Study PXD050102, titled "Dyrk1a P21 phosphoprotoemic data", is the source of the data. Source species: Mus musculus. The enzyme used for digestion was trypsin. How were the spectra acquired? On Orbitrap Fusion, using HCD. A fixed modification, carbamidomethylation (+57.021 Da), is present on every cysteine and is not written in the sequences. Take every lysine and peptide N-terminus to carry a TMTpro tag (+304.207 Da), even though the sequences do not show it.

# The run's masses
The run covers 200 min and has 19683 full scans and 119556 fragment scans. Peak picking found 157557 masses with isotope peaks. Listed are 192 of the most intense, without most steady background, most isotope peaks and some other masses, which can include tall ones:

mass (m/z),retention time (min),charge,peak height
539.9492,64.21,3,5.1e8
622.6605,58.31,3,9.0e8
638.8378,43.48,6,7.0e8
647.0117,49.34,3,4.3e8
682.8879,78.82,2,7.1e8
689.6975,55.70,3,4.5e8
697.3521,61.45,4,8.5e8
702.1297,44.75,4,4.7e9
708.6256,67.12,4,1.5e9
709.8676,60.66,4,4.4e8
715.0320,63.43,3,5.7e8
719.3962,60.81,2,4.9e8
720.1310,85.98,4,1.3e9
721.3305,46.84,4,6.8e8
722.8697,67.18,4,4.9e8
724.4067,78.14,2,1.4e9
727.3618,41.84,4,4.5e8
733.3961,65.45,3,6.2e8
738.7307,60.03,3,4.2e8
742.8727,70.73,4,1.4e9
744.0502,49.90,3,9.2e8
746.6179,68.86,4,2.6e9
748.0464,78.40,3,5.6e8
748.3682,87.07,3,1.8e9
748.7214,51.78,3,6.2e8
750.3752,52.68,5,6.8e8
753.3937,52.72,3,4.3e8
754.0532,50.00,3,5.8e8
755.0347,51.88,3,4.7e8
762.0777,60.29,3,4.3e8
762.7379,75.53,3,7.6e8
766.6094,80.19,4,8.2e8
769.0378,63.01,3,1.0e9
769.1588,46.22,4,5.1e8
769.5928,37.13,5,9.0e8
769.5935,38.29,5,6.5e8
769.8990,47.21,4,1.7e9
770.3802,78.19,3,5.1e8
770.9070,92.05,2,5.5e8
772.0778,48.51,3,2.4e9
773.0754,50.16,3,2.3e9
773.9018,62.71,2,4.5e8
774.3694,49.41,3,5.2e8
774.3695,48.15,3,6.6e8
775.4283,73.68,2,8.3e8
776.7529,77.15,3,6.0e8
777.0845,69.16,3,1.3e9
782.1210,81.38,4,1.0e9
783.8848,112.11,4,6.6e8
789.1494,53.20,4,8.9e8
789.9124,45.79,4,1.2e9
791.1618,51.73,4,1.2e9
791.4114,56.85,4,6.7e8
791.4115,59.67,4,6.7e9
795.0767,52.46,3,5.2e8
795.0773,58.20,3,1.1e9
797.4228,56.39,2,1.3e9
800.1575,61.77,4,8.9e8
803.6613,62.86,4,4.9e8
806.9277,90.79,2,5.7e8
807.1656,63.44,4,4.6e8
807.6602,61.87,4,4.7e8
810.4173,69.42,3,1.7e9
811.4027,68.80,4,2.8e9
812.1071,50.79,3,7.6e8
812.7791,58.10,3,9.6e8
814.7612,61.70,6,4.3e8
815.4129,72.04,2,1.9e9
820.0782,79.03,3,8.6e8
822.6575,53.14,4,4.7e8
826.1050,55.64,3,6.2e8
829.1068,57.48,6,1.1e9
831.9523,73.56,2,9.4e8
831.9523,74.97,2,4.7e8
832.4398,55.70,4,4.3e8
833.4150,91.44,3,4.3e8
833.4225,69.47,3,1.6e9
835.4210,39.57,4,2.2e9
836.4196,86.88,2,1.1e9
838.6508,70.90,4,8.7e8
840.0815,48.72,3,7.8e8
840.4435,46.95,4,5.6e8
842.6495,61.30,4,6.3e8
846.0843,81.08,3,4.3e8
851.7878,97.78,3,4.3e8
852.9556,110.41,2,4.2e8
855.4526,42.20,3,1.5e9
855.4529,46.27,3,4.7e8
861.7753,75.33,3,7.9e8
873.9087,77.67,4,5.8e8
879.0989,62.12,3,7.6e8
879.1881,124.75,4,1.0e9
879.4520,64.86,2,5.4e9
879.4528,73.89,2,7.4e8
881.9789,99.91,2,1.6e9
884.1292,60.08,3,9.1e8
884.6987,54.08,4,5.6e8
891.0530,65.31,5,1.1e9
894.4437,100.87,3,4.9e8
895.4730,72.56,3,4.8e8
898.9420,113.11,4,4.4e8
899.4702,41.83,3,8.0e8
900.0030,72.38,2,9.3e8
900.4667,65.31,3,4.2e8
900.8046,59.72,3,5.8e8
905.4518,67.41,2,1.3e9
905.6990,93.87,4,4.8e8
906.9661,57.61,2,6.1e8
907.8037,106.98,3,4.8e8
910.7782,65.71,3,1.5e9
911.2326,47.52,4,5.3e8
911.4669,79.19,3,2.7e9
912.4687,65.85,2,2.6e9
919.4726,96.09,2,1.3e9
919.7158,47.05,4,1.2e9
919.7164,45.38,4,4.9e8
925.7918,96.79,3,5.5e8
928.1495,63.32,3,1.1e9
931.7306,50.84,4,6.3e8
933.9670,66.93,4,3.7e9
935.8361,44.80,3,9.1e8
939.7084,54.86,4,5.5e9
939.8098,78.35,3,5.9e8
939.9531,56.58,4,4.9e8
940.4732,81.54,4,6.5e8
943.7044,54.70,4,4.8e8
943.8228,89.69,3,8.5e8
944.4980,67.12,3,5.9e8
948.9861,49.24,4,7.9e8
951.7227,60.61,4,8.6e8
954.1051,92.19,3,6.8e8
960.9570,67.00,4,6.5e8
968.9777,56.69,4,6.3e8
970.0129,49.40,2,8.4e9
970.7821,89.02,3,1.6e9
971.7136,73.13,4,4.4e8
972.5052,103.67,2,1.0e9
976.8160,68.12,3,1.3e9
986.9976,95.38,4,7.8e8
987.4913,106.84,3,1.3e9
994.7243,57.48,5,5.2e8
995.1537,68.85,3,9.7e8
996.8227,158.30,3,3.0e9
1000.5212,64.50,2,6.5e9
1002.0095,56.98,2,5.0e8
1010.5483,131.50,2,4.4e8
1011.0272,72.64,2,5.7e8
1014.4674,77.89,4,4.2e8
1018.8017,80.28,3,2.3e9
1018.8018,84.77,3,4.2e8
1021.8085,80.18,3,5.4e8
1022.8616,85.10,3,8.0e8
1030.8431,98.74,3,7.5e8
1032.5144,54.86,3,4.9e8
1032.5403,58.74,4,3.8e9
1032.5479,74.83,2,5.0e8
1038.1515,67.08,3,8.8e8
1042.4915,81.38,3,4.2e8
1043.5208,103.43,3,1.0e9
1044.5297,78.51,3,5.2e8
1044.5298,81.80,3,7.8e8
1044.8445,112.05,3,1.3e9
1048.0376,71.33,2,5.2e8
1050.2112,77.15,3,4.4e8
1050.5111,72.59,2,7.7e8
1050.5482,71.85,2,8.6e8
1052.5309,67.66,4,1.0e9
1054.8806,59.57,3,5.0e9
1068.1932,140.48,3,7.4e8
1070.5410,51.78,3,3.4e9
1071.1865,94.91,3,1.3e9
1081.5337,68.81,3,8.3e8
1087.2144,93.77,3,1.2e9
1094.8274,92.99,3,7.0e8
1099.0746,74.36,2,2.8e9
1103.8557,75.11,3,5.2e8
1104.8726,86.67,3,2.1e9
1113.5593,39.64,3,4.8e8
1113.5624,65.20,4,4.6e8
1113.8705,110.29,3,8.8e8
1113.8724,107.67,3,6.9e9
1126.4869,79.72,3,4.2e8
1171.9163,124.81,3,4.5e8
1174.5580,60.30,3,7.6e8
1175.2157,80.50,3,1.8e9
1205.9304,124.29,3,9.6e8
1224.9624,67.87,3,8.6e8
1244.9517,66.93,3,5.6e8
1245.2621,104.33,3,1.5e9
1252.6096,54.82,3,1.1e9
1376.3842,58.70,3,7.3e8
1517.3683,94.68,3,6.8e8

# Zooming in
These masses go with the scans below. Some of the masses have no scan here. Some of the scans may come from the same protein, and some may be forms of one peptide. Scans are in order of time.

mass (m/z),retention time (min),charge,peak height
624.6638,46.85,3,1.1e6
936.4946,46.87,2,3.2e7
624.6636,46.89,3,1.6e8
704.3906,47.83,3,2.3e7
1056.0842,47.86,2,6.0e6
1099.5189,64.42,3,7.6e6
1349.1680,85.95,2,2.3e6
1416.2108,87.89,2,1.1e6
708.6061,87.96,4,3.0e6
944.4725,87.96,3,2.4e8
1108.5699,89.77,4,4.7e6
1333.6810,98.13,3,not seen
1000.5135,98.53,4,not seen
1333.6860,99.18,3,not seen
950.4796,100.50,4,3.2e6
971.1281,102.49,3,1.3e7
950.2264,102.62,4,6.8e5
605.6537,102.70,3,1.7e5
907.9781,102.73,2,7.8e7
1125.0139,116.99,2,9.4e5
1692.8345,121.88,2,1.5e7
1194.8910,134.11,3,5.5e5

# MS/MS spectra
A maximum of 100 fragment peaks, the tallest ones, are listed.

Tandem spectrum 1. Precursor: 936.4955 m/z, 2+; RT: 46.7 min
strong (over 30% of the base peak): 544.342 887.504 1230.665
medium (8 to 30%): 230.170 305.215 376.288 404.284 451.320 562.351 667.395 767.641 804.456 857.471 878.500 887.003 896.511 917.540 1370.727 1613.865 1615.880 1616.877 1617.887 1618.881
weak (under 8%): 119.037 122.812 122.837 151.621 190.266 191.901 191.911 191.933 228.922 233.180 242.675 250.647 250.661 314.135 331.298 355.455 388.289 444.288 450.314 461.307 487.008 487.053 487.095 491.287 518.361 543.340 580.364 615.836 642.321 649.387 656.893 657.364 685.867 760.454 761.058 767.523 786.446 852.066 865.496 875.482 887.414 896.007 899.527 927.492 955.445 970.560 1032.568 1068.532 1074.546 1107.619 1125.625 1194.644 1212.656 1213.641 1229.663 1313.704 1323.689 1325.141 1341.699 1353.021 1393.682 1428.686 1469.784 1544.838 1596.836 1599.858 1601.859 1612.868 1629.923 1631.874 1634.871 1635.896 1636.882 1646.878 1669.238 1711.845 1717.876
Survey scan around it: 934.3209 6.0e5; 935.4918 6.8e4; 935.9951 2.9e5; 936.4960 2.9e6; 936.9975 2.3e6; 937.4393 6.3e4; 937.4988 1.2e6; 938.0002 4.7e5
Peptide: VGT[+79.9663]PTDIHSEK (near certain)
Protein: Ankyrin-2 (Ank2, Q8C8R3)
What each peak is: 305.215 -> cleaved tag | 314.135 -> int. PTD | 376.288 -> a1 | 404.284 -> b1 | 451.320 -> y1 | 461.307 -> b2 | 544.342 -> b3-H3PO4 | 562.351 -> y2-H2O | 580.364 -> y2 | 615.836 -> y8(2+) | 642.321 -> b3 | 649.387 -> y3-H2O | 667.395 -> y3 | 685.867 -> y10-H3PO4(2+) | 786.446 -> y4-H2O | 804.456 -> y4 | 857.471 -> b6-H3PO4 | 887.504 -> parent-H3PO4(2+) | 899.527 -> y5-H2O | 917.540 -> y5 | 927.492 -> parent-H2O(2+) | 955.445 -> b6 | 970.560 -> b7-H3PO4 | 1032.568 -> y6 | 1068.532 -> b7 | 1107.619 -> b8-H3PO4 | 1194.644 -> b9-H3PO4 | 1212.656 -> y8-H2O | 1213.641 -> y8-NH3 | 1230.665 -> y8 | 1313.704 -> y9-H3PO4 | 1323.689 -> b10-H3PO4 | 1370.727 -> y10-H3PO4 | 1393.682 -> y9-H2O

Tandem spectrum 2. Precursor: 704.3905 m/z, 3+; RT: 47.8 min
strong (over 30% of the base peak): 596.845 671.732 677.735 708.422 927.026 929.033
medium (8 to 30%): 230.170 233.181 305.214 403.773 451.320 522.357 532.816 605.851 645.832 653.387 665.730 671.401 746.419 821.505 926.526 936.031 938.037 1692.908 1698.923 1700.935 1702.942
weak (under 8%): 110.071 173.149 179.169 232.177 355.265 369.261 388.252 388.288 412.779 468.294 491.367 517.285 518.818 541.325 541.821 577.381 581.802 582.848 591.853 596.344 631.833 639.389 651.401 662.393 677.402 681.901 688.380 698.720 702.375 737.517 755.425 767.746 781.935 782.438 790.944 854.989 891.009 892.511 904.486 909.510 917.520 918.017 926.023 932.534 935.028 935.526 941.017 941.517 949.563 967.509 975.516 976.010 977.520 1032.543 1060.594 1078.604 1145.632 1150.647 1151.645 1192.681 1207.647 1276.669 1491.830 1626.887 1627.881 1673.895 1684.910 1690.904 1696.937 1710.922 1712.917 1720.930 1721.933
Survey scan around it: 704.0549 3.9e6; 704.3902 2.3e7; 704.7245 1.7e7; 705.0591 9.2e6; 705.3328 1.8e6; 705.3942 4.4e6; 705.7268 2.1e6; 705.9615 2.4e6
Peptide: KS[+79.9663]EEQIGEAK (near certain)
Protein: Ankyrin-2 (Ank2, Q8C8R3)
What each peak is: 305.214 -> cleaved tag | 369.261 -> b1(2+) | 403.773 -> b2-H3PO4(2+) | 451.320 -> y1 | 468.294 -> b3-H3PO4(2+) | 517.285 -> b3(2+) | 522.357 -> y2 | 532.816 -> b4-H3PO4(2+) | 581.802 -> b4(2+) | 596.845 -> b5-H3PO4(2+) | 645.832 -> b5(2+) | 651.401 -> y3 | 653.387 -> b6-H3PO4(2+) | 671.732 -> parent-H3PO4(3+) | 681.901 -> b7-H3PO4(2+) | 698.720 -> parent-NH3(3+) | 702.375 -> b6(2+) | 708.422 -> y4 | 737.517 -> b1 | 746.419 -> b8-H3PO4(2+) | 781.935 -> b9-H3PO4(2+) | 782.438 -> b9-H3PO4(2+)+i | 821.505 -> y5 | 932.534 -> y6-NH3 | 949.563 -> y6 | 1060.594 -> y7-H2O | 1078.604 -> y7 | 1192.681 -> b5-H3PO4 | 1207.647 -> y8 | 1276.669 -> y9-H3PO4 | 1491.830 -> b8-H3PO4

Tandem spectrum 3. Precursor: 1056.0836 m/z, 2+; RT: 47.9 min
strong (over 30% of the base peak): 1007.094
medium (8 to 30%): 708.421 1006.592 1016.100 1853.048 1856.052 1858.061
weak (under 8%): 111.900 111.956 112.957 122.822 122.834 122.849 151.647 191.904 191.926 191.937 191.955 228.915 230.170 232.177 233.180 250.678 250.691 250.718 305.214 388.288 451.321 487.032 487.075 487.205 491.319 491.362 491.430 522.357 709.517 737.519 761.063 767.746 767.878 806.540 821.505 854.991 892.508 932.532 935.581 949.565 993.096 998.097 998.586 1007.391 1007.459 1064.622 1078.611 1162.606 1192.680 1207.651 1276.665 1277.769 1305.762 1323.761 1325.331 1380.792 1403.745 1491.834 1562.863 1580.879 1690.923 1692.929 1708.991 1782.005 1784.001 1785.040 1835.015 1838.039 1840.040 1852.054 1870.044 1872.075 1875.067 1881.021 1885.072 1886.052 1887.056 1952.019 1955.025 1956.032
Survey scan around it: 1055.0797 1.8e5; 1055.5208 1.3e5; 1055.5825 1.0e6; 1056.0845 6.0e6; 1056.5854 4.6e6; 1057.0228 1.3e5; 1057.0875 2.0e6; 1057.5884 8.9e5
The same neutral mass as scan 2, at another charge and at about the same time. Shared peaks include that scan's b1, y1, y2, y4, y5, y6, y7 and y8.
Peptide: KS[+79.9663]EEQIGEAK (near certain)
Protein: Ankyrin-2 (Ank2, Q8C8R3)
What each peak is: 305.214 -> cleaved tag | 451.321 -> y1 | 522.357 -> y2 | 708.421 -> y4 | 709.517 -> a1 | 737.519 -> b1 | 806.540 -> b2-H3PO4 | 821.505 -> y5 | 932.532 -> y6-NH3 | 935.581 -> b3-H3PO4 | 949.565 -> y6 | 1007.094 -> parent-H3PO4(2+) | 1064.622 -> b4-H3PO4 | 1078.611 -> y7 | 1162.606 -> b4 | 1192.680 -> b5-H3PO4 | 1207.651 -> y8 | 1276.665 -> y9-H3PO4 | 1305.762 -> b6-H3PO4 | 1403.745 -> b6 | 1491.834 -> b8-H3PO4 | 1562.863 -> b9-H3PO4

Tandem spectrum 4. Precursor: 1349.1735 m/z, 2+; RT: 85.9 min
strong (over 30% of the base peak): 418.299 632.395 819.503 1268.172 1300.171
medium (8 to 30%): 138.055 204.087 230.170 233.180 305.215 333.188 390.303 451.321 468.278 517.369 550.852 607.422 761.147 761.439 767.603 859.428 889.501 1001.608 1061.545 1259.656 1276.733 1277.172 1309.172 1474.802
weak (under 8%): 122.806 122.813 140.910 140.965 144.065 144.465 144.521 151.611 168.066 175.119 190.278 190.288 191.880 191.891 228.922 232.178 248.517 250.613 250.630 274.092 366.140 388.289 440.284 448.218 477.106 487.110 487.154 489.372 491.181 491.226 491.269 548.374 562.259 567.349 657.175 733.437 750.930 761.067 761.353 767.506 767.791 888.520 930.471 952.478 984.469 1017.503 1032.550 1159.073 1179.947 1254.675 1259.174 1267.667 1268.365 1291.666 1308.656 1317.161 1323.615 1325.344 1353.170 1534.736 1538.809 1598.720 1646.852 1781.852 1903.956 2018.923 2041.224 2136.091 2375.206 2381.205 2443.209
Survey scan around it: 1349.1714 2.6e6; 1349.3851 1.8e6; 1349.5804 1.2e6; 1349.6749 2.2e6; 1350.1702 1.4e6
Peptide: IVDEQGDM[+15.9949]DFQIS[+79.9663]PDRK (very likely)
Protein: Ankyrin-2 (Ank2, Q8C8R3)
What each peak is: 305.215 -> cleaved tag | 390.303 -> a1 | 418.299 -> b1 | 451.321 -> y1 | 489.372 -> a2 | 517.369 -> b2 | 607.422 -> y2 | 632.395 -> b3 | 761.439 -> b4 | 819.503 -> y4 | 888.520 -> y5-H3PO4 | 889.501 -> b5 | 1001.608 -> y6-H3PO4 | 1061.545 -> b7 | 1276.733 -> y8-H3PO4 | 1300.171 -> parent-H3PO4(2+) | 1317.161 -> parent-CH4SO(2+) | 1323.615 -> b9 | 1534.736 -> b11-CH4SO | 1538.809 -> y10-H3PO4

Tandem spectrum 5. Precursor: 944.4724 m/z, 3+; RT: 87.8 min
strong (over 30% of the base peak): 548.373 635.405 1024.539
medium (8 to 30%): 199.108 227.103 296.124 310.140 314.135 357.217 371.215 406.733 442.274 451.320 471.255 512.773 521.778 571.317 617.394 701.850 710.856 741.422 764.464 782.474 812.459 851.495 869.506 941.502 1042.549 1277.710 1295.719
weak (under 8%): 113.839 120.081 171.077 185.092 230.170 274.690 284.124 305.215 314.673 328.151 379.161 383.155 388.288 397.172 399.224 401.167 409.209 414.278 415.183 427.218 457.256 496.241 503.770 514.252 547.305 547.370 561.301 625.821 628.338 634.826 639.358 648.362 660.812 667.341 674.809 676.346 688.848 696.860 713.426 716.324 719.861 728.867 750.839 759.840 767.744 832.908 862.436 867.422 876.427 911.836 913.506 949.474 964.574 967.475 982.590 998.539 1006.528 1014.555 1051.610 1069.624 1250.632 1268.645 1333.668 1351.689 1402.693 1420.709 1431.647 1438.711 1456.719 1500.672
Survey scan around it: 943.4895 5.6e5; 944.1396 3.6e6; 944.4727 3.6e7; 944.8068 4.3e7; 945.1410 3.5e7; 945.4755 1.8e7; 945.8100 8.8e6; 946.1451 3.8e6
Peptide: HEGLAETPET[+79.9663]SPESLSFSPK (long shot); or HEGLAET[+79.9663]PETSPESLSFSPK (long shot); or HEGLAETPETS[+79.9663]PESLSFSPK (long shot)
Localization is not certain.
Protein: Ankyrin-2 (Ank2, Q8C8R3)
What each peak is (top candidate): 120.081 -> imm. F | 185.092 -> int. SP | 199.108 -> int. TP | 227.103 -> int. PE | 274.690 -> y2(2+) | 296.124 -> int. SPE-H2O | 305.215 -> cleaved tag | 310.140 -> int. ETP-H2O | 314.135 -> int. SPE | 314.673 -> b3(2+) | 328.151 -> int. ETP | 371.215 -> b4(2+) | 401.167 -> int. SPES | 406.733 -> b5(2+) | 414.278 -> a1 | 427.218 -> int. PESL | 442.274 -> b1 | 451.320 -> y1 | 471.255 -> b6(2+) | 512.773 -> b7-H2O(2+) | 514.252 -> int. PESLS | 521.778 -> b7(2+) | 548.373 -> y2 | 561.301 -> b8-H2O(2+) | 571.317 -> b2 | 617.394 -> y3-H2O | 625.821 -> b9-H2O(2+) | 628.338 -> b3 | 634.826 -> b9(2+) | 635.405 -> y3 | 639.358 -> y9-H2O(2+) | 648.362 -> y9(2+) | 676.346 -> b10-H3PO4(2+) | 713.426 -> a4 | 716.324 -> b10-H2O(2+) | 719.861 -> b11-H3PO4(2+) | 741.422 -> b4 | 759.840 -> b11-H2O(2+) | 764.464 -> y4-H2O | 782.474 -> y4 | 812.459 -> b5 | 832.908 -> b13-H3PO4(2+) | 851.495 -> y5-H2O | 869.506 -> y5 | 876.427 -> b14-H3PO4(2+) | 913.506 -> a6 | 941.502 -> b6 | 964.574 -> y6-H2O | 982.590 -> y6 | 1014.555 -> a7 | 1024.539 -> b7-H2O | 1042.549 -> b7 | 1051.610 -> y7-H2O | 1069.624 -> y7 | 1250.632 -> b9-H2O | 1268.645 -> b9 | 1277.710 -> y9-H2O | 1295.719 -> y9 | 1351.689 -> b10-H3PO4 | 1431.647 -> b10-H2O | 1438.711 -> b11-H3PO4

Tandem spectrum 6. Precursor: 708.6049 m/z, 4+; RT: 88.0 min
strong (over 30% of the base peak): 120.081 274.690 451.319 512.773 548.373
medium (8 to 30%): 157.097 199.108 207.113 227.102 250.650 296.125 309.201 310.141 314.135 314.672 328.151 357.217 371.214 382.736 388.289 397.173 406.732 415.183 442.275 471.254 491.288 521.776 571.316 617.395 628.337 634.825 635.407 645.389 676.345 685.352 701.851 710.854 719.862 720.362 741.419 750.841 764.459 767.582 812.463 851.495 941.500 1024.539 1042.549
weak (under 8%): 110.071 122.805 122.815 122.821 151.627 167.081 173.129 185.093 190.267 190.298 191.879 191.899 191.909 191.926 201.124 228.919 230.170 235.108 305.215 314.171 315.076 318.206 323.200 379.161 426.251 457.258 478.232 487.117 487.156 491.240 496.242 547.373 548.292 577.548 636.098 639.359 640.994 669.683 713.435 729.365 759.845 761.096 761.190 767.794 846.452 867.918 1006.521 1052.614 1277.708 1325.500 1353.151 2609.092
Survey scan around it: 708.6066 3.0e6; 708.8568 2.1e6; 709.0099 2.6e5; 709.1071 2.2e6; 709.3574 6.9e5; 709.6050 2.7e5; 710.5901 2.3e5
Peptide: HEGLAETPETSPESLSFS[+79.9663]PK (near certain)
Protein: Ankyrin-2 (Ank2, Q8C8R3)
What each peak is: 110.071 -> imm. H | 120.081 -> imm. F | 157.097 -> int. SP-CO | 167.081 -> int. SP-H2O | 173.129 -> int. SL-CO | 185.093 -> int. SP | 199.108 -> int. TP | 201.124 -> int. SL | 207.113 -> int. SF-CO | 227.102 -> int. PE | 235.108 -> int. SF | 274.690 -> y2(2+) | 296.125 -> int. SPE-H2O | 305.215 -> cleaved tag | 309.201 -> y3-H3PO4(2+) | 310.141 -> int. ETP-H2O | 314.135 -> int. SPE | 314.171 -> int. LAE | 314.672 -> b3(2+) | 315.076 -> int. FS[+79.9663] | 328.151 -> int. ETP | 371.214 -> b4(2+) | 382.736 -> y4-H3PO4(2+) | 406.732 -> b5(2+) | 415.183 -> int. PETS | 426.251 -> y5-H3PO4(2+) | 442.275 -> b1 | 451.319 -> y1 | 471.254 -> b6(2+) | 512.773 -> b7-H2O(2+) | 521.776 -> b7(2+) | 548.373 -> y2 | 571.316 -> b2 | 617.395 -> y3-H3PO4 | 628.337 -> b3 | 634.825 -> b9(2+) | 639.359 -> y9-H3PO4(2+) | 676.345 -> b10-H2O(2+) | 685.352 -> b10(2+) | 719.862 -> b11-H2O(2+) | 720.362 -> b11-H2O(2+)+i | 741.419 -> b4 | 764.459 -> y4-H3PO4 | 812.463 -> b5 | 846.452 -> y13-H3PO4(2+) | 851.495 -> y5-H3PO4 | 941.500 -> b6 | 1024.539 -> b7-H2O | 1042.549 -> b7 | 1277.708 -> y9-H3PO4

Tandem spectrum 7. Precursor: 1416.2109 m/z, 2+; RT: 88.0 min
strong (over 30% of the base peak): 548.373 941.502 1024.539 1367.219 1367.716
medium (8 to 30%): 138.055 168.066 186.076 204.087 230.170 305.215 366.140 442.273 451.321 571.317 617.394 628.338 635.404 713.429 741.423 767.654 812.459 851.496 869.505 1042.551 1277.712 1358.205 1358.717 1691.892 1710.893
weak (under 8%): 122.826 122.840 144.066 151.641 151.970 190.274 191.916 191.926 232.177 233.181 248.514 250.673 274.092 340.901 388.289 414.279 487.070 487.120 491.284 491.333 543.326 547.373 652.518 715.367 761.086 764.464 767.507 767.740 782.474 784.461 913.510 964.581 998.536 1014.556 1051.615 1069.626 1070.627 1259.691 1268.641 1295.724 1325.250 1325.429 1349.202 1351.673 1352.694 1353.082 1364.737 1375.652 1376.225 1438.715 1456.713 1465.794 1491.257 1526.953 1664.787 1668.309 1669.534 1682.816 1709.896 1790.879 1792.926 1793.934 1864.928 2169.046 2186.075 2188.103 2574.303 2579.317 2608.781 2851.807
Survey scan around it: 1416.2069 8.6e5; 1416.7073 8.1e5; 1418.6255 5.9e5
Peptide: HEGLAETPETSPES[+79.9663]LSFSPK (long shot); or HEGLAETPETSPESLS[+79.9663]FSPK (long shot); or HEGLAETPETS[+79.9663]PESLSFSPK (long shot); or HEGLAETPETSPESLSFS[+79.9663]PK (long shot)
Localization is not certain.
Protein: Ankyrin-2 (Ank2, Q8C8R3)
What each peak is (top candidate): 305.215 -> cleaved tag | 414.279 -> a1 | 442.273 -> b1 | 451.321 -> y1 | 543.326 -> a2 | 548.373 -> y2 | 571.317 -> b2 | 617.394 -> y3-H2O | 628.338 -> b3 | 635.404 -> y3 | 713.429 -> a4 | 741.423 -> b4 | 764.464 -> y4-H2O | 782.474 -> y4 | 784.461 -> a5 | 812.459 -> b5 | 851.496 -> y5-H2O | 869.505 -> y5 | 913.510 -> a6 | 941.502 -> b6 | 964.581 -> y6-H2O | 1014.556 -> a7 | 1024.539 -> b7-H2O | 1042.551 -> b7 | 1051.615 -> y7-H3PO4 | 1268.641 -> b9 | 1277.712 -> y9-H3PO4 | 1351.673 -> b10-H2O | 1364.737 -> y10-H3PO4 | 1367.219 -> parent-H3PO4(2+) | 1367.716 -> parent-H3PO4(2+)+i | 1438.715 -> b11-H2O | 1456.713 -> b11 | 1465.794 -> y11-H3PO4 | 1682.816 -> b13 | 1691.892 -> y13-H3PO4 | 1792.926 -> y14-H3PO4 | 1793.934 -> y14-H3PO4+i | 1864.928 -> b15-H3PO4 | 2186.075 -> b18-H3PO4

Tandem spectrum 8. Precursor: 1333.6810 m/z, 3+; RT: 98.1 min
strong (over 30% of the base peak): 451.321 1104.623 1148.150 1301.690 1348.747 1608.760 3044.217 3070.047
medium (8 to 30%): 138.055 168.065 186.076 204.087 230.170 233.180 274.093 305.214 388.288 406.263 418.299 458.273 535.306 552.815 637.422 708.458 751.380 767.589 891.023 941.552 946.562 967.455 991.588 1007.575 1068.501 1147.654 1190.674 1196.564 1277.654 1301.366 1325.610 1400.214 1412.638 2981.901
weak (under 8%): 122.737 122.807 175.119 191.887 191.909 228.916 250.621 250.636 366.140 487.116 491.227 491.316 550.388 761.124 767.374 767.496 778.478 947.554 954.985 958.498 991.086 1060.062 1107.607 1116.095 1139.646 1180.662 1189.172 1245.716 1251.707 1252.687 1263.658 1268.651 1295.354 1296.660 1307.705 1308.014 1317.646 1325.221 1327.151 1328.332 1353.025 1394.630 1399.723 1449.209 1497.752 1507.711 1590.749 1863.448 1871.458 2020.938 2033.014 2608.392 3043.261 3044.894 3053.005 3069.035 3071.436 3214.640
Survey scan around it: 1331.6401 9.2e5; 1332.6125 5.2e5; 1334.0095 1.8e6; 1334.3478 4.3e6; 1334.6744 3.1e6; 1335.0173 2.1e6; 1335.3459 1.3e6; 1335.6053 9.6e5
Peptide: TQSESETQESLT[+79.9663]PSEVTKPFPPSDASVK (toss-up); or TQSES[+79.9663]ETQESLTPSEVTKPFPPSDASVK (long shot); or TQS[+79.9663]ESETQESLTPSEVTKPFPPSDASVK (long shot)
Localization is not certain.
Protein: Ankyrin-2 (Ank2, Q8C8R3)
What each peak is (top candidate): 305.214 -> cleaved tag | 406.263 -> b1 | 451.321 -> y1 | 550.388 -> y2 | 552.815 -> y8(2+) | 637.422 -> y3 | 708.458 -> y4 | 778.478 -> int. TKPF | 891.023 -> y11(2+) | 941.552 -> y12(2+) | 991.086 -> y13(2+) | 991.588 -> y13(2+)+i | 1007.575 -> y7 | 1104.623 -> y8 | 1147.654 -> y16(2+) | 1148.150 -> y16(2+)+i | 1189.172 -> y17-H3PO4(2+) | 1245.716 -> y18-H3PO4(2+) | 1317.646 -> b18-NH3(2+) | 1348.747 -> y10 | 1394.630 -> b10-NH3 | 1507.711 -> b11-NH3

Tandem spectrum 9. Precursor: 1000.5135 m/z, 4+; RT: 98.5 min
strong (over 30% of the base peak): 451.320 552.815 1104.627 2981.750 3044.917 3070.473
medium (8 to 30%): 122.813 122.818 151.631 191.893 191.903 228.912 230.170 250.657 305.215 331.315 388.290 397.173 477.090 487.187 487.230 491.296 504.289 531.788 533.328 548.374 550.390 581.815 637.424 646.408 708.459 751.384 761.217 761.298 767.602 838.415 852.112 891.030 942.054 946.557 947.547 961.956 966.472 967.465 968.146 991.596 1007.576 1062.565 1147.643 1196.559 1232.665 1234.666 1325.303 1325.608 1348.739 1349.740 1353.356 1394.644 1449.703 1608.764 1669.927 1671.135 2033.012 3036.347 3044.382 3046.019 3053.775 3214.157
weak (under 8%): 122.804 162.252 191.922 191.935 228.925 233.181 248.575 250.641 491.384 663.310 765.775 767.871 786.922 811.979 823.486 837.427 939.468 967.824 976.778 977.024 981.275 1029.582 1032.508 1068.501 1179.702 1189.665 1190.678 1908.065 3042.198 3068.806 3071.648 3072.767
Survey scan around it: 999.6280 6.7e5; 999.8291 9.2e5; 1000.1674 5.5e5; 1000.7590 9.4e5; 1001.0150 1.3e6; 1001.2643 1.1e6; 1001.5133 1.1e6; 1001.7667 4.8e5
Peptide: TQSESETQESLT[+79.9663]PSEVTKPFPPSDASVK (long shot); or TQSESET[+79.9663]QESLTPSEVTKPFPPSDASVK (long shot); or TQSESETQES[+79.9663]LTPSEVTKPFPPSDASVK (long shot)
Localization is not certain.
Protein: Ankyrin-2 (Ank2, Q8C8R3)
What each peak is (top candidate): 305.215 -> cleaved tag | 397.173 -> int. PPSD | 451.320 -> y1 | 504.289 -> y7(2+) | 550.390 -> y2 | 552.815 -> y8(2+) | 637.424 -> y3 | 708.459 -> y4 | 823.486 -> y5 | 837.427 -> b5 | 891.030 -> y11(2+) | 946.557 -> int. PSEVTK | 966.472 -> b6 | 1007.576 -> y7 | 1104.627 -> y8 | 1147.643 -> y16(2+) | 1234.666 -> y9-NH3 | 1348.739 -> y10 | 1349.740 -> y10+i

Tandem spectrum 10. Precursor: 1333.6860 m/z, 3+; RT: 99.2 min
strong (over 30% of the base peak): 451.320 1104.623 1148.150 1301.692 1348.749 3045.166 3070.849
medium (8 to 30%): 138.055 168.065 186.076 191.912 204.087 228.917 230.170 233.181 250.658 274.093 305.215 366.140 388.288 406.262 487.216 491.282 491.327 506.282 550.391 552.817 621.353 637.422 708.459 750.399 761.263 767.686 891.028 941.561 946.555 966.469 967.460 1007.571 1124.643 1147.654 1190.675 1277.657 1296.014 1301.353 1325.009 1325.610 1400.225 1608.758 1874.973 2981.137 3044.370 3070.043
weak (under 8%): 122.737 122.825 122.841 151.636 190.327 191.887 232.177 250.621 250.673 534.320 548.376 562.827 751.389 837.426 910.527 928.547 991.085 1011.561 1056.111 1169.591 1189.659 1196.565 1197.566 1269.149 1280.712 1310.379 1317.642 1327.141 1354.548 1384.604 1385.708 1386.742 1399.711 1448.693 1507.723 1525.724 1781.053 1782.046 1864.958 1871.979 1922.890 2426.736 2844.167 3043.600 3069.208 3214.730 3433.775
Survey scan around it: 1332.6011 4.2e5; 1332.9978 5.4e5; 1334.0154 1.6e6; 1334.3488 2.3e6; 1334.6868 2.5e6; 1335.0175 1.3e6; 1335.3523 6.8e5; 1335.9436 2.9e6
Peptide: TQSESET[+79.9663]QESLTPSEVTKPFPPSDASVK (toss-up); or TQSESETQESLT[+79.9663]PSEVTKPFPPSDASVK (long shot); or TQSESETQES[+79.9663]LTPSEVTKPFPPSDASVK (long shot)
Localization is not certain.
Protein: Ankyrin-2 (Ank2, Q8C8R3)
What each peak is (top candidate): 305.215 -> cleaved tag | 406.262 -> b1 | 451.320 -> y1 | 534.320 -> b2 | 550.391 -> y2 | 552.817 -> y8(2+) | 621.353 -> b3 | 637.422 -> y3 | 708.459 -> y4 | 750.399 -> b4 | 837.426 -> b5 | 891.028 -> y11(2+) | 910.527 -> y6 | 941.561 -> y12(2+) | 946.555 -> int. PSEVTK | 966.469 -> b6 | 991.085 -> y13(2+) | 1007.571 -> y7 | 1104.623 -> y8 | 1147.654 -> y16(2+) | 1189.659 -> y17-NH3(2+) | 1317.642 -> b18-NH3(2+) | 1348.749 -> y10 | 1781.053 -> y11 | 1782.046 -> y11+i

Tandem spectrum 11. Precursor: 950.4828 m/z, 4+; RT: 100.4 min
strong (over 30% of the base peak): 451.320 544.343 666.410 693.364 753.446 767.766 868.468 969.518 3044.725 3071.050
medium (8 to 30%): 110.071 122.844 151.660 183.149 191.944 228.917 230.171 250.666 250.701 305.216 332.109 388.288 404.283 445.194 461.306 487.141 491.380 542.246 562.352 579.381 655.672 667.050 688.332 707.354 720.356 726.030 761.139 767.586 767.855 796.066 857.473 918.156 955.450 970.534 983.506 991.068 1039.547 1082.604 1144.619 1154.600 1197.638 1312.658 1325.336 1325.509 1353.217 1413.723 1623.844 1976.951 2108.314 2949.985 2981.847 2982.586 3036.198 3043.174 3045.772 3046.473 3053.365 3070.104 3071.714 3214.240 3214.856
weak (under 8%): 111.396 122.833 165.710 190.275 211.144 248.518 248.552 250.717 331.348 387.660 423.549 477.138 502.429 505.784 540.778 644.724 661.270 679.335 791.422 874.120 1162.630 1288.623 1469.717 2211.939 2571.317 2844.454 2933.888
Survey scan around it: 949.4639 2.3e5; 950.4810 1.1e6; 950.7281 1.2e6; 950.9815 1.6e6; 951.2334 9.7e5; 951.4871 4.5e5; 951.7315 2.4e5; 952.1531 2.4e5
Relative to scan 1, this peptide measures about 1926.93 Da heavier. The peaks in common include scan 1's b1, b2, b6 and y1. Moved by the same mass: that scan's y5 to 2844.454 (y19 here).
Peptide: VGTPT[+79.9663]DIHS[+79.9663]EKELPITN[+0.9840]DITDSSQK (very likely)
Protein: Ankyrin-2 (Ank2, Q8C8R3)
What each peak is: 110.071 -> imm. H | 183.149 -> int. LP-CO | 211.144 -> int. LP | 305.216 -> cleaved tag | 332.109 -> int. TN[+0.9840]D | 404.283 -> b1 | 445.194 -> int. ITN[+0.9840]D | 451.320 -> y1 | 461.306 -> b2 | 542.246 -> int. PITN[+0.9840]D | 544.343 -> b3-H2O | 562.352 -> b3 | 579.381 -> y2 | 666.410 -> y3 | 688.332 -> b12(3+) | 707.354 -> y10(2+) | 726.030 -> b13(3+) | 753.446 -> y4 | 796.066 -> b15(3+) | 857.473 -> b6-H3PO4 | 868.468 -> y5 | 955.450 -> b6 | 969.518 -> y6 | 1039.547 -> b13-H3PO4(2+) | 1082.604 -> y7 | 1144.619 -> b15-H3PO4(2+) | 1197.638 -> y8 | 1312.658 -> y9 | 1413.723 -> y10 | 1623.844 -> y12 | 2844.454 -> y19 | 3046.473 -> b21

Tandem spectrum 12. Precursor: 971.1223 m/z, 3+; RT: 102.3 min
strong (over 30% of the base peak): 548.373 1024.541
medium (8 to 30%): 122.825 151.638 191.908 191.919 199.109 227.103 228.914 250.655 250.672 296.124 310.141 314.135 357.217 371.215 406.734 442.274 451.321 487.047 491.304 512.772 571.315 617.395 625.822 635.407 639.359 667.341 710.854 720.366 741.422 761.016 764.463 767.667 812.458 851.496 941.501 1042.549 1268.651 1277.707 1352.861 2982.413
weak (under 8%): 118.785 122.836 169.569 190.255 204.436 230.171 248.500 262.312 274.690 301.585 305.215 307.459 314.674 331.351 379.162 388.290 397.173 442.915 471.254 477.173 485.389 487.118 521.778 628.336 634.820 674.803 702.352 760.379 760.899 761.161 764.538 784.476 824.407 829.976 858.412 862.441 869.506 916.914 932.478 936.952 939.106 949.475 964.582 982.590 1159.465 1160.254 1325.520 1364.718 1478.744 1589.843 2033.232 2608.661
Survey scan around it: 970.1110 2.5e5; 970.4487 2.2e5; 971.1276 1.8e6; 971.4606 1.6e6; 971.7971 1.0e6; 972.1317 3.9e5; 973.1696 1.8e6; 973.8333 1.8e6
Compared with scan 6, the neutral mass is about 79.95 Da heavier. Recurring here: scan 6's b6, b6(2+), b7, b7(2+), b9(2+), y1, y2 and y2(2+).
Peptide: HEGLAETPETS[+79.9663]PESLSFS[+79.9663]PK (very likely); or HEGLAETPET[+79.9663]SPESLSFS[+79.9663]PK (long shot)
Localization is not certain.
Protein: Ankyrin-2 (Ank2, Q8C8R3)
What each peak is (top candidate): 199.109 -> int. TP | 227.103 -> int. PE | 274.690 -> y2(2+) | 296.124 -> int. PES-H2O | 305.215 -> cleaved tag | 314.135 -> int. PES | 314.674 -> b3(2+) | 371.215 -> b4(2+) | 406.734 -> b5(2+) | 442.274 -> b1 | 451.321 -> y1 | 471.254 -> b6(2+) | 512.772 -> b7-H2O(2+) | 521.778 -> b7(2+) | 548.373 -> y2 | 571.315 -> b2 | 617.395 -> y3-H3PO4 | 625.822 -> b9-H2O(2+) | 628.336 -> b3 | 634.820 -> b9(2+) | 639.359 -> y9-H3PO4(2+) | 741.422 -> b4 | 764.463 -> y4-H3PO4 | 812.458 -> b5 | 851.496 -> y5-H3PO4 | 862.441 -> y4 | 936.952 -> y14-H3PO4(2+) | 941.501 -> b6 | 949.475 -> y5 | 964.582 -> y6-H3PO4 | 1024.541 -> b7-H2O | 1042.549 -> b7 | 1268.651 -> b9 | 1277.707 -> y9-H3PO4

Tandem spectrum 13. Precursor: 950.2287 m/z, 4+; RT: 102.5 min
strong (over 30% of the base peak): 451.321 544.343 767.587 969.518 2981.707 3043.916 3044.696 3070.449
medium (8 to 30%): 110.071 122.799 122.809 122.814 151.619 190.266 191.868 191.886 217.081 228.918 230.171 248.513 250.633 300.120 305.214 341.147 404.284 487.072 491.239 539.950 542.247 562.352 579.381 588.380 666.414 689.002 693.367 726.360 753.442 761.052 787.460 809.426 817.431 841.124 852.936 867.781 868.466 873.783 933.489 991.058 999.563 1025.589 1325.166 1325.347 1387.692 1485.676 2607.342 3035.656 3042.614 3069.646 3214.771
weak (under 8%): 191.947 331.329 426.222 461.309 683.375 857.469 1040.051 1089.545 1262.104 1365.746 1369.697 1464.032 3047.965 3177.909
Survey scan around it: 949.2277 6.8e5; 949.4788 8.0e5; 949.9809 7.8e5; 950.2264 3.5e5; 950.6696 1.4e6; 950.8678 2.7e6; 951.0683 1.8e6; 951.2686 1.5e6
Relative to scan 11, the neutral mass is about 1.02 Da lighter. The peaks in common include that scan's b1, b2, y1, y2, y3, y4, y5 and y6.
Peptide: VGT[+79.9663]PTDIHSEKELPIT[+79.9663]NDITDSSQK (likely); or VGT[+79.9663]PTDIHS[+79.9663]EKELPITNDITDSSQK (long shot)
Localization is not certain.
Protein: Ankyrin-2 (Ank2, Q8C8R3)
What each peak is (top candidate): 110.071 -> imm. H | 305.214 -> cleaved tag | 404.284 -> b1 | 426.222 -> y5-NH3(2+) | 451.321 -> y1 | 461.309 -> b2 | 544.343 -> b3-H3PO4 | 562.352 -> y2-NH3 | 579.381 -> y2 | 666.414 -> y3 | 753.442 -> y4 | 857.469 -> b6-H3PO4 | 867.781 -> b17(3+) | 868.466 -> y5 | 969.518 -> y6 | 999.563 -> b13-H3PO4(2+) | 1040.051 -> b13-NH3(2+)

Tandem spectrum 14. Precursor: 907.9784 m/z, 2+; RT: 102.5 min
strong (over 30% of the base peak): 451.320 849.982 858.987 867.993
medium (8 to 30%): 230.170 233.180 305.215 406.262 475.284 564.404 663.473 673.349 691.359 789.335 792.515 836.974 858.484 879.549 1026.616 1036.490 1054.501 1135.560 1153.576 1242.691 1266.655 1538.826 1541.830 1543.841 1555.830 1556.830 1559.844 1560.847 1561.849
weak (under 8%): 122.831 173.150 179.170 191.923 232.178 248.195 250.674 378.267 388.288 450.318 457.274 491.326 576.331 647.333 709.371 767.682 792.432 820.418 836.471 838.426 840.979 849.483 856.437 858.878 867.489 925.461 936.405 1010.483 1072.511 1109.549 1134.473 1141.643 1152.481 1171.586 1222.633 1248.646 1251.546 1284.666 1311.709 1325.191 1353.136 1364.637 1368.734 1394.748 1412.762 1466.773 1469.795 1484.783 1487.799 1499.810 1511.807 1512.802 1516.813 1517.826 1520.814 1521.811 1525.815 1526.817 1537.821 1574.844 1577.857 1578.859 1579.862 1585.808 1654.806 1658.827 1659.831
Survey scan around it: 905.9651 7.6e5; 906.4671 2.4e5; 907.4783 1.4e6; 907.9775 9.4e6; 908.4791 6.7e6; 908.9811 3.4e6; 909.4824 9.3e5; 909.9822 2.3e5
Peptide: TS[+79.9663]TDFSEVIK (very likely)
Protein: Ankyrin-2 (Ank2, Q8C8R3)
What each peak is: 305.215 -> cleaved tag | 378.267 -> a1 | 406.262 -> b1 | 451.320 -> y1 | 475.284 -> b2-H3PO4 | 564.404 -> y2 | 576.331 -> b3-H3PO4 | 663.473 -> y3 | 691.359 -> b4-H3PO4 | 789.335 -> b4 | 792.515 -> y4 | 838.426 -> b5-H3PO4 | 858.987 -> parent-H3PO4(2+) | 879.549 -> y5 | 925.461 -> b6-H3PO4 | 936.405 -> b5 | 1026.616 -> y6 | 1054.501 -> b7-H3PO4 | 1134.473 -> b7-H2O | 1141.643 -> y7 | 1152.481 -> b7 | 1153.576 -> b8-H3PO4 | 1242.691 -> y8 | 1251.546 -> b8 | 1266.655 -> b9-H3PO4 | 1311.709 -> y9-H3PO4 | 1364.637 -> b9

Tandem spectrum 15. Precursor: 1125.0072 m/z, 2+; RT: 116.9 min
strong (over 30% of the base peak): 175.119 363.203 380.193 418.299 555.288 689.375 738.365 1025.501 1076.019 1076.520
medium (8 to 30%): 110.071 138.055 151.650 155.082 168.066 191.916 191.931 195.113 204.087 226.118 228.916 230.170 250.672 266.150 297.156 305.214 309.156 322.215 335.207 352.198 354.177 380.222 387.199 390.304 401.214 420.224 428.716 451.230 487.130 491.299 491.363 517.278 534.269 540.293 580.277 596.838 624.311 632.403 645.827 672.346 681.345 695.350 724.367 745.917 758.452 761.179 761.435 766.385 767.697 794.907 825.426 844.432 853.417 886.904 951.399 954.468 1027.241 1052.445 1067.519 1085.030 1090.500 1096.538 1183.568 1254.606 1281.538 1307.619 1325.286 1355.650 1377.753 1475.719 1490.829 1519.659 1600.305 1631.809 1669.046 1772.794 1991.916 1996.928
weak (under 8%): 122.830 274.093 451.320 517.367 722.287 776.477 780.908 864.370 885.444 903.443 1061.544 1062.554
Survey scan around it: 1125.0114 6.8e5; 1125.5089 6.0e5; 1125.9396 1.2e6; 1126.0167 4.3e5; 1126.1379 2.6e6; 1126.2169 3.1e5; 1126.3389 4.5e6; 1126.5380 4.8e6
Compared with scan 4, this peptide measures about 448.33 Da lighter. The peaks in common include scan 4's b1, b2, b4 and b7.
Peptide: IVDEQGDMDFQIS[+79.9663]PDR (very likely)
Protein: Ankyrin-2 (Ank2, Q8C8R3)
What each peak is: 175.119 -> y1 | 305.214 -> cleaved tag | 387.199 -> y3 | 390.304 -> a1 | 418.299 -> b1 | 517.367 -> b2 | 761.435 -> b4 | 844.432 -> y7-H3PO4 | 1061.544 -> b7 | 1062.554 -> b7+i | 1076.019 -> parent-H3PO4(2+) | 1076.520 -> parent-H3PO4(2+)+i | 1090.500 -> y9-H3PO4 | 1307.619 -> b9 | 1519.659 -> y13-H3PO4

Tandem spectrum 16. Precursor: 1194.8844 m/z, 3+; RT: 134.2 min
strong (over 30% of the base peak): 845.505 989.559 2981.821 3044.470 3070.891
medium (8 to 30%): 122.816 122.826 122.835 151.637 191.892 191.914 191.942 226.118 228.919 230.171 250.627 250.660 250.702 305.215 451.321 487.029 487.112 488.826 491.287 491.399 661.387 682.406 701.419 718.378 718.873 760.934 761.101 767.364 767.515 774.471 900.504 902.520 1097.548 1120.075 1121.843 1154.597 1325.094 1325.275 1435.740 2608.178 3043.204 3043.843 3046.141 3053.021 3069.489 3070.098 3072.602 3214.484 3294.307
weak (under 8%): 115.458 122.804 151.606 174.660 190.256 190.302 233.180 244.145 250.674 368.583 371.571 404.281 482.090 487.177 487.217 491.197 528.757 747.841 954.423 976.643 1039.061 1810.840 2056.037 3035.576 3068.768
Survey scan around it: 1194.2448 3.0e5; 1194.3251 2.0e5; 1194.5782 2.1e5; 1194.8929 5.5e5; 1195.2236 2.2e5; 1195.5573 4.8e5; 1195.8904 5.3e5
Peptide: QEVIAGSPCSSLMEGTPQIS[+79.9663]S[+79.9663]EESYK (toss-up); or QEVIAGSPCS[+79.9663]SLMEGT[+79.9663]PQISSEESYK (long shot); or QEVIAGSPCS[+79.9663]S[+79.9663]LMEGTPQISSEESYK (long shot); or QEVIAGSPCSS[+79.9663]LMEGT[+79.9663]PQISSEESYK (long shot)
Localization is not certain.
Protein: Ankyrin-2 (Ank2, Q8C8R3), if the peptide is right
What each peak is (top candidate): 305.215 -> cleaved tag | 451.321 -> y1 | 661.387 -> b3 | 701.419 -> y3 | 767.364 -> y10-H3PO4(2+) | 774.471 -> b4 | 845.505 -> b5 | 902.520 -> b6 | 989.559 -> b7

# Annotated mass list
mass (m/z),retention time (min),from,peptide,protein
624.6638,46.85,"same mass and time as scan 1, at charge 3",VGT[+79.9663]PTDIHSEK,Ank2
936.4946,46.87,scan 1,VGT[+79.9663]PTDIHSEK,Ank2
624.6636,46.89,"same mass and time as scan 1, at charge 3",VGT[+79.9663]PTDIHSEK,Ank2
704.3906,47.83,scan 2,KS[+79.9663]EEQIGEAK,Ank2
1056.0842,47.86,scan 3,KS[+79.9663]EEQIGEAK,Ank2
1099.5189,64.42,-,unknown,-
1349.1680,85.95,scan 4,IVDEQGDM[+15.9949]DFQIS[+79.9663]PDRK,Ank2
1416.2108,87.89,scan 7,HEGLAETPETSPES[+79.9663]LSFSPK (site uncertain),Ank2
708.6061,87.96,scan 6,HEGLAETPETSPESLSFS[+79.9663]PK,Ank2
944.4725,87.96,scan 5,HEGLAETPET[+79.9663]SPESLSFSPK (site uncertain),Ank2
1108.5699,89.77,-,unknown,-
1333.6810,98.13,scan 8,TQSESETQESLT[+79.9663]PSEVTKPFPPSDASVK (site uncertain),Ank2
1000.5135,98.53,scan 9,TQSESETQESLT[+79.9663]PSEVTKPFPPSDASVK (site uncertain),Ank2
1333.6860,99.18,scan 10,TQSESET[+79.9663]QESLTPSEVTKPFPPSDASVK (site uncertain),Ank2
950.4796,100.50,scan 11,VGTPT[+79.9663]DIHS[+79.9663]EKELPITN[+0.9840]DITDSSQK,Ank2
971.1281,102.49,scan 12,HEGLAETPETS[+79.9663]PESLSFS[+79.9663]PK (site uncertain),Ank2
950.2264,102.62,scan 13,VGT[+79.9663]PTDIHSEKELPIT[+79.9663]NDITDSSQK (site uncertain),Ank2
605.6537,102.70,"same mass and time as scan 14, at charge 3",TS[+79.9663]TDFSEVIK,Ank2
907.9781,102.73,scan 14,TS[+79.9663]TDFSEVIK,Ank2
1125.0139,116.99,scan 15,IVDEQGDMDFQIS[+79.9663]PDR,Ank2
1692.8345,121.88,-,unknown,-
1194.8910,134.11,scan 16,QEVIAGSPCSSLMEGTPQIS[+79.9663]S[+79.9663]EESYK (only a guess),"Ank2, if the peptide is right"

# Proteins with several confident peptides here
- Scans 1, 2, 3, 4, 5, 6, 7, 8, 9, 10, 11, 12, 13, 14 and 15: 8 peptides of Ankyrin-2 (Ank2, Q8C8R3). These scans cover residues 2078-2104, 2196-2225, 2230-2254 and 2322-2349 of its 3898 residues. Scan 16 may belong here too.